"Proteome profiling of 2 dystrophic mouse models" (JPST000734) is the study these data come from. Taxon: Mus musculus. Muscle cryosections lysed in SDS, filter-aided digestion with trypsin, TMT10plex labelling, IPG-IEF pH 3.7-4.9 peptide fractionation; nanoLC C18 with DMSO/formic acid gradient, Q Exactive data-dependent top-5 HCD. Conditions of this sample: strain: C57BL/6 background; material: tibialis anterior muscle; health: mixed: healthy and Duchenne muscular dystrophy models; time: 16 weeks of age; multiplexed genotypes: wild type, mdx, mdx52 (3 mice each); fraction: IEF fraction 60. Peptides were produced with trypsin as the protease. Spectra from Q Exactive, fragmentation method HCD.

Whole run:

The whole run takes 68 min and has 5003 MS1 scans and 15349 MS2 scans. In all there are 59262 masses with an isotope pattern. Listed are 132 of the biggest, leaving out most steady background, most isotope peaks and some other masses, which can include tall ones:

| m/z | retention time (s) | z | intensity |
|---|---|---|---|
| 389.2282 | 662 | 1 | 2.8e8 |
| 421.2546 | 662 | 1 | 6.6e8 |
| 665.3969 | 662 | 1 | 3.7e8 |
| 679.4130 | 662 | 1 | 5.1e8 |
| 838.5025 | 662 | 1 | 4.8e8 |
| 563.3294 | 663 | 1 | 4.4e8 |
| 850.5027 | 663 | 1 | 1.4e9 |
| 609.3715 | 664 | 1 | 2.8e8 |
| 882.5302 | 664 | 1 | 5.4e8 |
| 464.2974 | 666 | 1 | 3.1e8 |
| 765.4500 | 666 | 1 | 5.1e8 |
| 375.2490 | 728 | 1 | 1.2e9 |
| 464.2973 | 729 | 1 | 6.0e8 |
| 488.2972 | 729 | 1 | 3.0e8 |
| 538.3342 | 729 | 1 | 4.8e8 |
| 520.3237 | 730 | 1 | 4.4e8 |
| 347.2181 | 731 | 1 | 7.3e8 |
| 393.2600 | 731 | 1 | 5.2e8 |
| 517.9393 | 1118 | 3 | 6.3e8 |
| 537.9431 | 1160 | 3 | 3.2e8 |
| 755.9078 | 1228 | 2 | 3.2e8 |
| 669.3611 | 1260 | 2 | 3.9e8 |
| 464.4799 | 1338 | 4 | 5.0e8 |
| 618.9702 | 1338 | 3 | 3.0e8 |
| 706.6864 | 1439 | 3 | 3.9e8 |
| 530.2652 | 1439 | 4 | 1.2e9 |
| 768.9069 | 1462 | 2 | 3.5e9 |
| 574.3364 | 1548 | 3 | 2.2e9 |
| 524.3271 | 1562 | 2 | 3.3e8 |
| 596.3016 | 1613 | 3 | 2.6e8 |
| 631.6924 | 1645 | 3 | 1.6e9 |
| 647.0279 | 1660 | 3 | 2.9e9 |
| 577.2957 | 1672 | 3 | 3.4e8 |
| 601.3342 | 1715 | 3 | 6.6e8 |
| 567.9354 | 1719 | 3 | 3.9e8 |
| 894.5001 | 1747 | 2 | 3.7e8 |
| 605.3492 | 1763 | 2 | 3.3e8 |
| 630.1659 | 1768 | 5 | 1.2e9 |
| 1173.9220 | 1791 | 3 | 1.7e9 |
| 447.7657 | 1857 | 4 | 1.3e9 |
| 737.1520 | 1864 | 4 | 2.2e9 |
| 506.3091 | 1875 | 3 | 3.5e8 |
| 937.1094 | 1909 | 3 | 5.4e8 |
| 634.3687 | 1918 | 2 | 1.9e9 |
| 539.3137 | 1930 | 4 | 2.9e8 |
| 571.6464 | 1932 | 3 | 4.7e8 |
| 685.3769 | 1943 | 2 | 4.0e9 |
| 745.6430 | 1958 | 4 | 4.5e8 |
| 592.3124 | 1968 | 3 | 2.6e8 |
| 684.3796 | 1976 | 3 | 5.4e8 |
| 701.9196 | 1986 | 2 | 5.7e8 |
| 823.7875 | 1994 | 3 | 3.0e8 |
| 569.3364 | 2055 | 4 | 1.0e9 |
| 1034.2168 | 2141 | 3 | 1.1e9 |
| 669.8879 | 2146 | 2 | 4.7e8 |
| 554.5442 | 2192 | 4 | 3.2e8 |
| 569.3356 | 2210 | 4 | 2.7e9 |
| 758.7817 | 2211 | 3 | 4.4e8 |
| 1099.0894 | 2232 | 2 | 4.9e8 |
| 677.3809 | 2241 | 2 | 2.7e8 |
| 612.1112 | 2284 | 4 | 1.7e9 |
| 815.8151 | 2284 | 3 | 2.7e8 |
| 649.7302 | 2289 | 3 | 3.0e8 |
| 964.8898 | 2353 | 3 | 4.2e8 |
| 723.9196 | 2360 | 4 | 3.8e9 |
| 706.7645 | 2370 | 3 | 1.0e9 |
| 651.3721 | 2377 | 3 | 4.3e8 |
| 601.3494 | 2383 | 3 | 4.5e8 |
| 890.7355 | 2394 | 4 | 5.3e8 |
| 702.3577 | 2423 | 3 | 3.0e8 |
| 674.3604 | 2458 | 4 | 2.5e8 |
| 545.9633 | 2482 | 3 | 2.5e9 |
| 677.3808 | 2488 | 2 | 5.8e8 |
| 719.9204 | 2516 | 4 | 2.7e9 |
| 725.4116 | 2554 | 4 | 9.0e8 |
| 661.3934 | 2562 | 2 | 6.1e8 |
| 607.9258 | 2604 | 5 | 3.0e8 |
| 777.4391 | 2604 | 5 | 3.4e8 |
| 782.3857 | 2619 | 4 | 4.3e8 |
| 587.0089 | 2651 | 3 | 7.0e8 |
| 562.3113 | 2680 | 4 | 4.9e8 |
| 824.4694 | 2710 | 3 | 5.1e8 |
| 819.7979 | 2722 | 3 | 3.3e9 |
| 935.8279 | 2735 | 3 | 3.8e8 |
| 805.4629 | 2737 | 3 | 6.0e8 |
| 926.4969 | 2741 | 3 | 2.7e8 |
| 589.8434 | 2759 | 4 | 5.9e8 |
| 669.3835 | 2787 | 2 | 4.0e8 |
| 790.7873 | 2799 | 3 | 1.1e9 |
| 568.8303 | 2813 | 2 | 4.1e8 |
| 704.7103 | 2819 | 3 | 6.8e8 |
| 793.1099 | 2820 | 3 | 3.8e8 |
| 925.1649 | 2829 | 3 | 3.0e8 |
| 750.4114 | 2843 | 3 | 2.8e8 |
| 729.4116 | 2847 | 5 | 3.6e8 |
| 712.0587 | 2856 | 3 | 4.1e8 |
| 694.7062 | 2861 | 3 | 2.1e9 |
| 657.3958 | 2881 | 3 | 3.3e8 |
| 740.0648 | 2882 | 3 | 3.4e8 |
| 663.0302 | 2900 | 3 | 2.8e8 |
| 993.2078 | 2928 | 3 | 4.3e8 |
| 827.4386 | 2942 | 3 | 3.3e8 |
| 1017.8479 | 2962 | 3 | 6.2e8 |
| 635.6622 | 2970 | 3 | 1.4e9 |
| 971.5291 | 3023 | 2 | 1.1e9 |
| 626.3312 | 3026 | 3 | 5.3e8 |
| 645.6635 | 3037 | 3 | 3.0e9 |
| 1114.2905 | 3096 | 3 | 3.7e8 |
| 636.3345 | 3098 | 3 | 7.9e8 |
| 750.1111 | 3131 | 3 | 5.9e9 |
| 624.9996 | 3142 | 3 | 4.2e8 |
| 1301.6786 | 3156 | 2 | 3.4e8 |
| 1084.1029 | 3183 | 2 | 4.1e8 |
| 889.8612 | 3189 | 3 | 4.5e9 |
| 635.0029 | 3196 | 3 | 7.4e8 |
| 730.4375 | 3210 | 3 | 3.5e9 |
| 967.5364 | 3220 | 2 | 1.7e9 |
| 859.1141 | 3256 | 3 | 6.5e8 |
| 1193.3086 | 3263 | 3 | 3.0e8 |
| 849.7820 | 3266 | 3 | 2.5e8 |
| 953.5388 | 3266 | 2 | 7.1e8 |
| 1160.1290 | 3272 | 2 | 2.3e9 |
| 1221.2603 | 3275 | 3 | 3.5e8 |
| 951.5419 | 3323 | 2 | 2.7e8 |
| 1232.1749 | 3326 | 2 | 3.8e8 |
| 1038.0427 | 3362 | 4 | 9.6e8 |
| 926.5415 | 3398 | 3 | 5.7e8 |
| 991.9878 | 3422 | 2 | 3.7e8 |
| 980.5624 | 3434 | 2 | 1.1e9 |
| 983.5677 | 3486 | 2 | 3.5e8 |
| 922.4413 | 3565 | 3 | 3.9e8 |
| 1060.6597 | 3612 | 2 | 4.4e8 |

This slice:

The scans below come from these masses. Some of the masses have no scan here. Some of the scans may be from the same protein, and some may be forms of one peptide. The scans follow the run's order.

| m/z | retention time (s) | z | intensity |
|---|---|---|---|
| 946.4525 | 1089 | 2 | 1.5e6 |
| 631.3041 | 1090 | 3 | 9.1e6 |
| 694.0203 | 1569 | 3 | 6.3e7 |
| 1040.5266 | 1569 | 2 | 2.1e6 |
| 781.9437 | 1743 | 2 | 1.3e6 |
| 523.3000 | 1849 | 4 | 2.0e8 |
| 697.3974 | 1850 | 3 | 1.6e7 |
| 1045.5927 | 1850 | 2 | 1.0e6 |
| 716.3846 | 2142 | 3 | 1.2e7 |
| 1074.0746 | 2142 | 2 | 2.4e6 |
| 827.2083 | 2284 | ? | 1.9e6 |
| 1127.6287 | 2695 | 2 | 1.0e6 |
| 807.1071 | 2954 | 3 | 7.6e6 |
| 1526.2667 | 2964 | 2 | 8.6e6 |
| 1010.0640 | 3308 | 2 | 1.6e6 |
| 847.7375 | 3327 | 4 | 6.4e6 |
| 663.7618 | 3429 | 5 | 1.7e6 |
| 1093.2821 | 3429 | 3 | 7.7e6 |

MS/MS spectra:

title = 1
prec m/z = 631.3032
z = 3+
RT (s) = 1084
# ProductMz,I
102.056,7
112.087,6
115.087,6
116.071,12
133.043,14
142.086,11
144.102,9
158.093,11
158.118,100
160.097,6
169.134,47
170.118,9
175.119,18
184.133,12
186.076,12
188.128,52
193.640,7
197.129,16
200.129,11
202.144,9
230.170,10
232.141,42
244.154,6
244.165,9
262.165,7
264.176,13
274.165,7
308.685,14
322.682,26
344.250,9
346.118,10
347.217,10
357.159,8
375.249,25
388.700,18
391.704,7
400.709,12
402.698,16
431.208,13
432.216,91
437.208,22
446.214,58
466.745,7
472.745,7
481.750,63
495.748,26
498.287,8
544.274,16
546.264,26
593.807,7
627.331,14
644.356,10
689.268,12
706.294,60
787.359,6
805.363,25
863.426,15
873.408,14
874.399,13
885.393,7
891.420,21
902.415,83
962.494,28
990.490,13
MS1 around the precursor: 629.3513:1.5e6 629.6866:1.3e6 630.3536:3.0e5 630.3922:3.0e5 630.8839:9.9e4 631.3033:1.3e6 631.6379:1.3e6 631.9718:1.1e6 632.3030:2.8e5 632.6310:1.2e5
Fragment annotation: y(8)+ 902.415; y(6)+ 706.294; b(5)++ 446.214; VP-CO internal 169.134; y(2)+ 232.141; a(6)+ 962.494; b(3)++ 322.682; y(5)+ 546.264; b(6)++ 495.748; y(7)+ 805.363; b(5)-H2O++ 437.208; b(5)+ 891.420; y(1)+ 175.119; b(7)++ 544.274; VP internal 197.129; b(4)++ 402.698; a(5)+ 863.426; b(5)-H2O+ 873.408; Imm-C(cam) 133.043; b(3)-NH3+ 627.331; b(6)+ 990.490; b(5)-NH3+ 874.399; y(6)-NH3+ 689.268; y(1)-NH3+ 158.093; tag ion 230.170; b(3)+ 644.356; C[+57.0215]GQ internal 346.118; PVC[+57.0215] internal 357.159; b(2)-NH3+ 498.287; y(8)-NH3+ 885.393; Imm-E 102.056; b(8)++ 593.807; b(1)++ 193.640; b(4)-NH3+ 787.359; Imm-R-NH3 112.087
ID: [+229.1629]-REEC[+57.0215]SVPVC[+57.0215]GQEGR (prob. 99%)
From: Prothrombin (F2, P19221)

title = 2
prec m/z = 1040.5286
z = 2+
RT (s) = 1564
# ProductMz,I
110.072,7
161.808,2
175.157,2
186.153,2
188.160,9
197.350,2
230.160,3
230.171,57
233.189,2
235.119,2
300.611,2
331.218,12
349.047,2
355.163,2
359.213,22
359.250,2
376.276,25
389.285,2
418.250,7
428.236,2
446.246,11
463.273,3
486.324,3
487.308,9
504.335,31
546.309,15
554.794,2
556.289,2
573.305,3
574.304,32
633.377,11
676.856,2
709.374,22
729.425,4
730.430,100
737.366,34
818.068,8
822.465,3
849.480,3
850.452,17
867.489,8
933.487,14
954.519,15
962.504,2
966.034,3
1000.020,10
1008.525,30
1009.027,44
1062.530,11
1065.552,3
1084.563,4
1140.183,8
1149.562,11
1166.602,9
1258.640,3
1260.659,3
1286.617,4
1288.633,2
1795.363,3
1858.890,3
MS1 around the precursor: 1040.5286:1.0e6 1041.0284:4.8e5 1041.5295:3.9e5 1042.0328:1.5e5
Fragment annotation: y(4)+ 730.430; tag ion 230.171; p-CH4SO++ isotope 1009.027; b(4)+ 737.366; b(3)+ 574.304; y(2)+ 504.335; p-CH4SO++ 1008.525; y(1)+ 376.276; b(1)+ 359.213; a(4)+ 709.374; b(5)+ 850.452; y(6)+ 954.519; a(3)+ 546.309; b(6)-CH4SO+ 933.487; a(1)+ 331.218; b(7)-CH4SO+ 1062.530; b(8)-CH4SO+ 1149.562; b(2)+ 446.246; y(3)+ 633.377; y(2)-NH3+ 487.308; y(8)-CH4SO+ 1166.602; y(5)+ 867.489; a(2)+ 418.250; Imm-H 110.072; b(9)-CH4SO+ 1286.617; y(2)-H2O+ 486.324; y(5)-H2O+ 849.480; y(7)-H2O+ 1065.552; b(2)-H2O+ 428.236; b(3)-H2O+ 556.289; HP internal 235.119; y(1)-NH3+ 359.250; PEQ internal 355.163
ID: [+229.1629]-ESQYLM[+15.9949]ESHPEQK[+229.1629] (prob. 99%)
From: Spectrin beta chain, erythrocytic (Sptb, P15508)

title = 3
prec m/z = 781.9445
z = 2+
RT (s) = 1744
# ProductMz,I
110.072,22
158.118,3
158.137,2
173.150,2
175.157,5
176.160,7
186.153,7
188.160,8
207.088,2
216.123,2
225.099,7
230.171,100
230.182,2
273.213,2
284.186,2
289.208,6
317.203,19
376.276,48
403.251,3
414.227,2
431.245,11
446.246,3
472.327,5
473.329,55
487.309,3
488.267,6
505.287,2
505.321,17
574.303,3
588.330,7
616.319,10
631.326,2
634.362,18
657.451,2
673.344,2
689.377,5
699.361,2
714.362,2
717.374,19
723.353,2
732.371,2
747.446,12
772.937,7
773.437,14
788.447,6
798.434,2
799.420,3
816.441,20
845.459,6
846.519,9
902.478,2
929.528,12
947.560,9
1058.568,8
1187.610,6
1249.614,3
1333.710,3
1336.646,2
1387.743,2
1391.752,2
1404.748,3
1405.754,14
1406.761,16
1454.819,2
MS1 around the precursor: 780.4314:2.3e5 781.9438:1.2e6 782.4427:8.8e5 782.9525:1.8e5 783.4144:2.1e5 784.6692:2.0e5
Fragment annotation: tag ion 230.171; y(1)+ 376.276; b(6)+ 816.441; b(5)+ 717.374; b(1)+ 317.203; y(3)+ 634.362; y(2)+ 505.321; p-NH3++ 773.437; y(4)+ 747.446; b(7)+ 929.528; b(2)+ 431.245; y(5)+ 846.519; y(6)+ 947.560; b(8)+ 1058.568; p-H2O++ 772.937; a(1)+ 289.208; b(9)+ 1187.610; b(3)+ 488.267; a(6)+ 788.447; a(5)+ 689.377; a(2)+ 403.251; b(6)-NH3+ 799.420; y(2)-H2O+ 487.309; b(5)-H2O+ 699.361; b(6)-H2O+ 798.434
ID: [+229.1629]-SNGQTVIEEK[+229.1629] (prob. 99%)
From: Rho guanine nucleotide exchange factor 7 (Arhgef7, Q9ES28)

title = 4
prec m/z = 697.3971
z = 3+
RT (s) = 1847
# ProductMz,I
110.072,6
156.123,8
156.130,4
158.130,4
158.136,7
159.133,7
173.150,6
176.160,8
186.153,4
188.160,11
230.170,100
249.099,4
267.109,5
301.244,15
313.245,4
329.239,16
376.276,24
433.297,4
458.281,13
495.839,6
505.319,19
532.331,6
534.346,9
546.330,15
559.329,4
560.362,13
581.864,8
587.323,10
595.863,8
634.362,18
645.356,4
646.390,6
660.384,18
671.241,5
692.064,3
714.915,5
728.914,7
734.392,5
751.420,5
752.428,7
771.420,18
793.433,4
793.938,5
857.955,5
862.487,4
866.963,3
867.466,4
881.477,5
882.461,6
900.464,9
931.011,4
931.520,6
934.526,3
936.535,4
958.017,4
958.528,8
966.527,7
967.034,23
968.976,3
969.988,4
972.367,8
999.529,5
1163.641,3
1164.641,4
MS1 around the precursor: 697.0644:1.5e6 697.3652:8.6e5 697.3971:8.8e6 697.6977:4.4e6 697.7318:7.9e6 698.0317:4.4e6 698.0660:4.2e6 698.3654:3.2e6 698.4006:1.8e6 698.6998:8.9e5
Fragment annotation: tag ion 230.170; y(1)+ 376.276; y(2)+ 505.319; y(3)+ 634.362; y(4)+ 771.420; b(7)++ 660.384; b(1)+ 329.239; b(5)++ 546.330; a(1)+ 301.244; b(2)+ 458.281; b(3)+ 587.323; y(5)+ 900.464; b(6)++ 595.863; b(8)++ 728.914; y(8)++ 752.428; Imm-H 110.072; b(9)++ isotope 793.938; b(4)+ 734.392; y(10)++ 881.477; b(10)++ 857.955; EH internal 267.109; y(6)+ 999.529; b(9)++ 793.433; EH-H2O internal 249.099; a(3)+ 559.329
ID: [+229.1629]-VEEFK[+229.1629]VEHEEK[+229.1629] (prob. 99%)
From: Isoform 3 of Titin (Ttn, A2ASS6-3)

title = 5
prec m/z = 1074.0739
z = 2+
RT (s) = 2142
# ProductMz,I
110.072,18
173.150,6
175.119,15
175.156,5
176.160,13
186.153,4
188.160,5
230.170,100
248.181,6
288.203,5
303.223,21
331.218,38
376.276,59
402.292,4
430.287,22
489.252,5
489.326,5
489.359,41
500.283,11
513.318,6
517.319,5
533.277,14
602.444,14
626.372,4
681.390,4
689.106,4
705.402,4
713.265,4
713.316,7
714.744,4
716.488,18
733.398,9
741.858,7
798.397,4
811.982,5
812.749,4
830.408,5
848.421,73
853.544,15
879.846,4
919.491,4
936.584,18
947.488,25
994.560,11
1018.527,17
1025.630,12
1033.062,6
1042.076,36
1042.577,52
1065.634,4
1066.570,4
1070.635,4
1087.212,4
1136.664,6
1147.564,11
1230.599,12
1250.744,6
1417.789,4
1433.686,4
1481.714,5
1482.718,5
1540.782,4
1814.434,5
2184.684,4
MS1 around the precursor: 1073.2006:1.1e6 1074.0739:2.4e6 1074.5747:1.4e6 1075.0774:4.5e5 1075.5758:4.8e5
Fragment annotation: tag ion 230.170; b(6)+ 848.421; y(1)+ 376.276; p-CH4SO++ isotope 1042.577; y(2)+ 489.359; b(1)+ 331.218; p-CH4SO++ 1042.076; b(7)+ 947.488; b(2)+ 430.287; a(1)+ 303.223; Imm-H 110.072; y(4)+ 716.488; y(6)-CH4SO+ 936.584; b(8)+ 1018.527; y(5)+ 853.544; y(3)+ 602.444; b(10)-CH4SO+ 1230.599; b(9)+ 1147.564; b(5)+ 733.398; y(8)-CH4SO+ 1136.664; b(3)+ 517.319; b(6)-H2O+ 830.408; a(3)+ 489.326; b(12)-CH4SO+ isotope 1482.718; b(12)-CH4SO+ 1481.714; a(2)+ 402.292; a(5)+ 705.402; a(7)+ 919.491
ID: [+229.1629]-TVSSEDVAEM[+15.9949]HNILK[+229.1629] (prob. 99%)
From: Phosphatidylinositol 5-phosphate 4-kinase type-2 beta (Pip4k2b, Q80XI4)

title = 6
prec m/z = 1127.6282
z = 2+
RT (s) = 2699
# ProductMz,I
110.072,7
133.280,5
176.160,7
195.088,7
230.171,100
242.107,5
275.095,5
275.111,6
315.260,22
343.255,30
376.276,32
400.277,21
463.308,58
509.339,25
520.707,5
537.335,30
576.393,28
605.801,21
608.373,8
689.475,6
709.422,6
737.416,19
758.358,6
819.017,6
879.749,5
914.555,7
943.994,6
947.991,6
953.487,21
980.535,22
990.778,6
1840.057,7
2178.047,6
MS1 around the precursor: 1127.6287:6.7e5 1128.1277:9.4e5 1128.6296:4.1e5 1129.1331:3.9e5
Fragment annotation: tag ion 230.171; y(2)+ 463.308; y(1)+ 376.276; b(3)+ 537.335; b(1)+ 343.255; y(3)+ 576.393; a(3)+ 509.339; a(1)+ 315.260; b(2)+ 400.277; b(9)++ 605.801; b(7)+ 953.487; b(5)+ 737.416; b(4)+ 608.373; GH internal 195.088; y(6)-NH3+ 914.555; Imm-H 110.072; y(4)+ 689.475; a(5)+ 709.422; y(15)-NH3++ 947.991
ID: [+229.1629]-LGHAETDEQLQNIISK[+229.1629] (prob. 99%)
From: Proteasome adapter and scaffold protein ECM29 (Ecpas, Q6PDI5)

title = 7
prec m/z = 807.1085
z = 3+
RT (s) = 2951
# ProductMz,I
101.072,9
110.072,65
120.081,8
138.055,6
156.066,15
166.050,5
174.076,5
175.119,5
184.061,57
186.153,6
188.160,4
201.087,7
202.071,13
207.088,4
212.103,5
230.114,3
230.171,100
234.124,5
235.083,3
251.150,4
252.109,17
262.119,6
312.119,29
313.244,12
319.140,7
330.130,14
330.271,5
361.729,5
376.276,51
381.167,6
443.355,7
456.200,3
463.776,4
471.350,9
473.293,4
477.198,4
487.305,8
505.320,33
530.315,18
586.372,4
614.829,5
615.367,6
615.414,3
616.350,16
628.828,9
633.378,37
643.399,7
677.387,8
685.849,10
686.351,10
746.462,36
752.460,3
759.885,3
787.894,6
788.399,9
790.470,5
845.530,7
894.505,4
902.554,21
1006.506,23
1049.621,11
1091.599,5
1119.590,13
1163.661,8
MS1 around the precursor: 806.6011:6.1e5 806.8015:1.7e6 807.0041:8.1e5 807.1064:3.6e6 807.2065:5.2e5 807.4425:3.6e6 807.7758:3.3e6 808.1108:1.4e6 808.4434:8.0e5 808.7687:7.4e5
Fragment annotation: tag ion 230.171; Imm-H 110.072; y(1)+ 376.276; y(3)+ 633.378; y(4)+ 746.462; y(2)+ 505.320; b(6)+ 1006.506; y(6)+ 902.554; HN internal 252.109; y(3)-NH3+ 616.350; b(7)+ 1119.590; y(7)+ 1049.621; b(9)++ isotope 686.351; b(9)++ 685.849; b(11)++ isotope 788.399; b(8)++ 628.828; Imm-Q 101.072; y(2)-H2O+ 487.305; Imm-F 120.081; y(8)+ 1163.661; y(5)+ 845.530; NFG internal 319.140; NF internal 262.119; y(3)-H2O+ 615.367; b(11)++ 787.894; a(7)+ 1091.599; NF-CO internal 234.124; IH internal 251.150; HNFG internal 456.200
ID: [+229.1629]-TQFGDK[+100.0160]IHNFGVIQEK[+229.1629] (prob. 85%)
From: Very long-chain specific acyl-CoA dehydrogenase, mitochondrial (Acadvl, P50544)

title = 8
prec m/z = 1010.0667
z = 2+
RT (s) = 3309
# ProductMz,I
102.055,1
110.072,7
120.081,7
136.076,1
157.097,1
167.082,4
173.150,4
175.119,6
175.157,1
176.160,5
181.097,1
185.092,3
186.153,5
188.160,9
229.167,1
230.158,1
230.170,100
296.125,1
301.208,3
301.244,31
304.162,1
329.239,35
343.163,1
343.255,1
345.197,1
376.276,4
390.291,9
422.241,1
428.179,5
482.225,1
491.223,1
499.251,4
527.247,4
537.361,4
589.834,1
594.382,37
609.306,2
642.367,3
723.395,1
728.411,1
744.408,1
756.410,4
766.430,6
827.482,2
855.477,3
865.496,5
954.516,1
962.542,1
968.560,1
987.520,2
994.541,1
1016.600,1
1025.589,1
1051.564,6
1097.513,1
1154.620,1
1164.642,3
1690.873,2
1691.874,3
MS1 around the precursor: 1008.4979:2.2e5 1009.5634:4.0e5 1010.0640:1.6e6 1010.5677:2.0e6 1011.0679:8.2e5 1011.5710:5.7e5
Fragment annotation: no assignments
ID: unassigned

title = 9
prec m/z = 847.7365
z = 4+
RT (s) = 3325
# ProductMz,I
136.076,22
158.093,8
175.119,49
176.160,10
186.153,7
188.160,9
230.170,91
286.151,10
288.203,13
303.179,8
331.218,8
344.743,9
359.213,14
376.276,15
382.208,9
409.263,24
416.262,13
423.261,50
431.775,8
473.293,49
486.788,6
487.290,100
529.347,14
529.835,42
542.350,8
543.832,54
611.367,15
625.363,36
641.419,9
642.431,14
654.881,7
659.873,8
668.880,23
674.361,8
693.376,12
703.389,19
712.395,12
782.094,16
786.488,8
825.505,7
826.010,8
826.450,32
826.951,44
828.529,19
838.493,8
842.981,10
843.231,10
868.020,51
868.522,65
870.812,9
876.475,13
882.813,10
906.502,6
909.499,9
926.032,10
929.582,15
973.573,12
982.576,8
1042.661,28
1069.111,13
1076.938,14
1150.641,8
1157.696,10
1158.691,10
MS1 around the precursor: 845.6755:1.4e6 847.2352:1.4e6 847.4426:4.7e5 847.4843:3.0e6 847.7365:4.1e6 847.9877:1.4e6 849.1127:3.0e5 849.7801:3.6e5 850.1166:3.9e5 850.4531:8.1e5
Fragment annotation: b(4)++ 487.290; tag ion 230.170; y(13)++ isotope 868.522; b(5)++ 543.832; y(13)++ 868.020; b(3)++ 423.261; K[+229.1629]D internal 473.293; y(1)+ 175.119; b(10)++ isotope 826.951; b(6)++ 625.363; b(10)++ 826.450; y(9)+ 1042.661; b(7)++ 668.880; Imm-Y 136.076; b(8)-H2O++ 703.389; y(7)+ 828.529; b(14)+++ 782.094; y(8)+ 929.582; b(1)+ 359.213; y(4)+ 529.347; y(5)+ 642.431; y(17)++ 1069.111; y(3)+ 416.262; DYGK[+229.1629] internal 693.376; b(8)++ 712.395; b(4)+ 973.573; y(10)+ isotope 1158.691; p-NH3++++ isotope 843.231; y(10)+ 1157.696; p-NH3++++ 842.981; y(2)-NH3+ 286.151; b(7)-H2O++ 659.873; y(1)-NH3+ 158.093; y(18)++ 1150.641; y(12)++ 786.488; a(1)+ 331.218; y(2)+ 303.179
ID: [+229.1629]-EK[+229.1629]EQIYSSLDYGK[+229.1629]DLTSVLILQR picked at isotope +2 (prob. 99%)
From: Spectrin beta chain, erythrocytic (Sptb, P15508)

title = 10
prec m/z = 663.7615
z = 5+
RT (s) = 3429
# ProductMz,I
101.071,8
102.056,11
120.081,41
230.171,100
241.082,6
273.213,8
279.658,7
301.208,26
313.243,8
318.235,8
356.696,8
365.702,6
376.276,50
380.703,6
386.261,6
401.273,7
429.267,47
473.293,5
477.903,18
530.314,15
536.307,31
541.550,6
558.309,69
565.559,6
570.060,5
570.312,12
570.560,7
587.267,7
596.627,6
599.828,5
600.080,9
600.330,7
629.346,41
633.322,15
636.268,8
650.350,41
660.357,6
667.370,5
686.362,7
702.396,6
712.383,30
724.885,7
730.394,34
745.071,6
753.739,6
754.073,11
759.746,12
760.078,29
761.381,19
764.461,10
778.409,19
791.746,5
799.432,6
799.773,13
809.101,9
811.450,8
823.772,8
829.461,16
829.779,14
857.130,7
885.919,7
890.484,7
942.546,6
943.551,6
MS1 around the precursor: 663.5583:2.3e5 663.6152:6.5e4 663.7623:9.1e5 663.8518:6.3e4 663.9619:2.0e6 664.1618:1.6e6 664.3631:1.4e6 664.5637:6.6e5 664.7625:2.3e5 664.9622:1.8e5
Fragment annotation: tag ion 230.171; b(3)+ 558.309; y(1)+ 376.276; b(2)+ 429.267; y(3)+ 650.350; Imm-F 120.081; b(4)+ 629.346; b(5)+ 730.394; y(2)+ 536.307; b(5)-H2O+ 712.383; b(1)+ 301.208; y(4)+ 778.409; y(4)-NH3+ 761.381; b(6)+ 829.461; a(3)+ 530.314; y(3)-NH3+ 633.322; Imm-E 102.056; b(10)++ 764.461; a(1)+ 273.213; b(6)-H2O+ 811.450; Imm-Q 101.071; y(12)-NH3++ 885.919; a(2)+ 401.273; b(7)+ isotope 943.551; b(7)+ 942.546; p-NH3^5 660.357; a(5)+ 702.396; K[+229.1629]D internal 473.293; y(15)+++ 791.746
ID: [+229.1629]-AQEATVLLK[+229.1629]DNLELQNFLQNC[+57.0215]K[+229.1629], carrying a calcium ion in place of two protons (+37.947 Da) at an undetermined site (prob. 90%)
From: Spectrin beta chain, erythrocytic (Sptb, P15508)

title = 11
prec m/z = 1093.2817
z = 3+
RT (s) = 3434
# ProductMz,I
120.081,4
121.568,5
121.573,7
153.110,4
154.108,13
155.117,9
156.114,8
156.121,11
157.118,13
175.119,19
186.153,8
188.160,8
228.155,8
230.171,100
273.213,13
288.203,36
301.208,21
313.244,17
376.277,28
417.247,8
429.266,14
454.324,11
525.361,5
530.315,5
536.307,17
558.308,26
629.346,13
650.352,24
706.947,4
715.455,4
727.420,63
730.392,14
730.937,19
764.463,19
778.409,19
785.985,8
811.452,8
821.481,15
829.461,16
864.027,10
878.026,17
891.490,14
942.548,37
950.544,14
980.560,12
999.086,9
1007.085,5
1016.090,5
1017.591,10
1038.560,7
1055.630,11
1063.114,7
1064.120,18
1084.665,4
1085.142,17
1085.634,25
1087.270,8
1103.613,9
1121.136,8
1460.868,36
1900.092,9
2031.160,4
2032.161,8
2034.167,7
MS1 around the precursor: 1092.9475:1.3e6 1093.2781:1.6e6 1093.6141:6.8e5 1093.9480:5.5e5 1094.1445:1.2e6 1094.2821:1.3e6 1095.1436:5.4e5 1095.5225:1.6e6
Fragment annotation: tag ion 230.171; b(7)+ 942.548; y(1)+ 376.277; b(3)+ 558.308; y(3)+ 650.352; b(1)+ 301.208; b(10)++ 764.463; y(4)+ 778.409; b(12)++ 878.026; y(2)+ 536.307; b(6)+ 829.461; b(11)++ 821.481; b(2)+ 429.266; y(5)+ 891.490; b(5)+ 730.392; b(4)+ 629.346; a(1)+ 273.213; b(8)+ 1055.630; b(14)++ 999.086; b(6)-H2O+ 811.452; p-NH3+++ 1087.270; b(15)++ 1063.114; y(6)+ 1038.560; a(3)+ 530.315; b(9)++ 706.947; Imm-F 120.081
ID: [+229.1629]-AQEATVLLK[+229.1629]DNLELQNFLQNC[+57.0215]K[+229.1629] picked at isotope +1 (prob. 98%)
From: Spectrin beta chain, erythrocytic (Sptb, P15508)

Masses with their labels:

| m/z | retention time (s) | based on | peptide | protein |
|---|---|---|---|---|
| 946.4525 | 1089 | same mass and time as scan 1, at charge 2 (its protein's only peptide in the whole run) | [+229.1629]-REEC[+57.0215]SVPVC[+57.0215]GQEGR | F2 (rests on one peptide) |
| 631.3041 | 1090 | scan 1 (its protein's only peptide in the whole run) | [+229.1629]-REEC[+57.0215]SVPVC[+57.0215]GQEGR | F2 (rests on one peptide) |
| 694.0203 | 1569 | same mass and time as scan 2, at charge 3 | [+229.1629]-ESQYLM[+15.9949]ESHPEQK[+229.1629] | Sptb |
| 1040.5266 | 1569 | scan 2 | [+229.1629]-ESQYLM[+15.9949]ESHPEQK[+229.1629] | Sptb |
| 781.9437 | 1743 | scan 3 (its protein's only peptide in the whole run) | [+229.1629]-SNGQTVIEEK[+229.1629] | Arhgef7 (rests on one peptide) |
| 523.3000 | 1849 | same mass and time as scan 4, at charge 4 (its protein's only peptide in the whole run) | [+229.1629]-VEEFK[+229.1629]VEHEEK[+229.1629] | Ttn (rests on one peptide) |
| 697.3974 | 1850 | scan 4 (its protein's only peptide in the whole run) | [+229.1629]-VEEFK[+229.1629]VEHEEK[+229.1629] | Ttn (rests on one peptide) |
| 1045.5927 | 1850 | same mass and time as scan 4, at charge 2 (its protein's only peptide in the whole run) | [+229.1629]-VEEFK[+229.1629]VEHEEK[+229.1629] | Ttn (rests on one peptide) |
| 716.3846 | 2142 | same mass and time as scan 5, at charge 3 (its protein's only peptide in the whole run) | [+229.1629]-TVSSEDVAEM[+15.9949]HNILK[+229.1629] | Pip4k2b (rests on one peptide) |
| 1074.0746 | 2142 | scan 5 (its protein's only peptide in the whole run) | [+229.1629]-TVSSEDVAEM[+15.9949]HNILK[+229.1629] | Pip4k2b (rests on one peptide) |
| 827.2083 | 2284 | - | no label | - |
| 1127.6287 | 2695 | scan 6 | [+229.1629]-LGHAETDEQLQNIISK[+229.1629] | Ecpas |
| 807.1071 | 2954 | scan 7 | [+229.1629]-TQFGDK[+100.0160]IHNFGVIQEK[+229.1629] | Acadvl |
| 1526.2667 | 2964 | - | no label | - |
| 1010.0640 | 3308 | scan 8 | no label | - |
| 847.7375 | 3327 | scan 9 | [+229.1629]-EK[+229.1629]EQIYSSLDYGK[+229.1629]DLTSVLILQR picked at isotope +2 | Sptb |
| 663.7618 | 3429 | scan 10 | [+229.1629]-AQEATVLLK[+229.1629]DNLELQNFLQNC[+57.0215]K[+229.1629] plus a calcium ion in place of two protons (+37.947 Da), site not determined | Sptb |
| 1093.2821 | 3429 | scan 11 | [+229.1629]-AQEATVLLK[+229.1629]DNLELQNFLQNC[+57.0215]K[+229.1629] picked at isotope +1 | Sptb |

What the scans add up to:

- Scans 2, 9, 10 and 11: 3 peptides of Spectrin beta chain, erythrocytic (Sptb, P15508). These scans cover residues 647-669, 1009-1021 and 1255-1276 of its 2128 residues.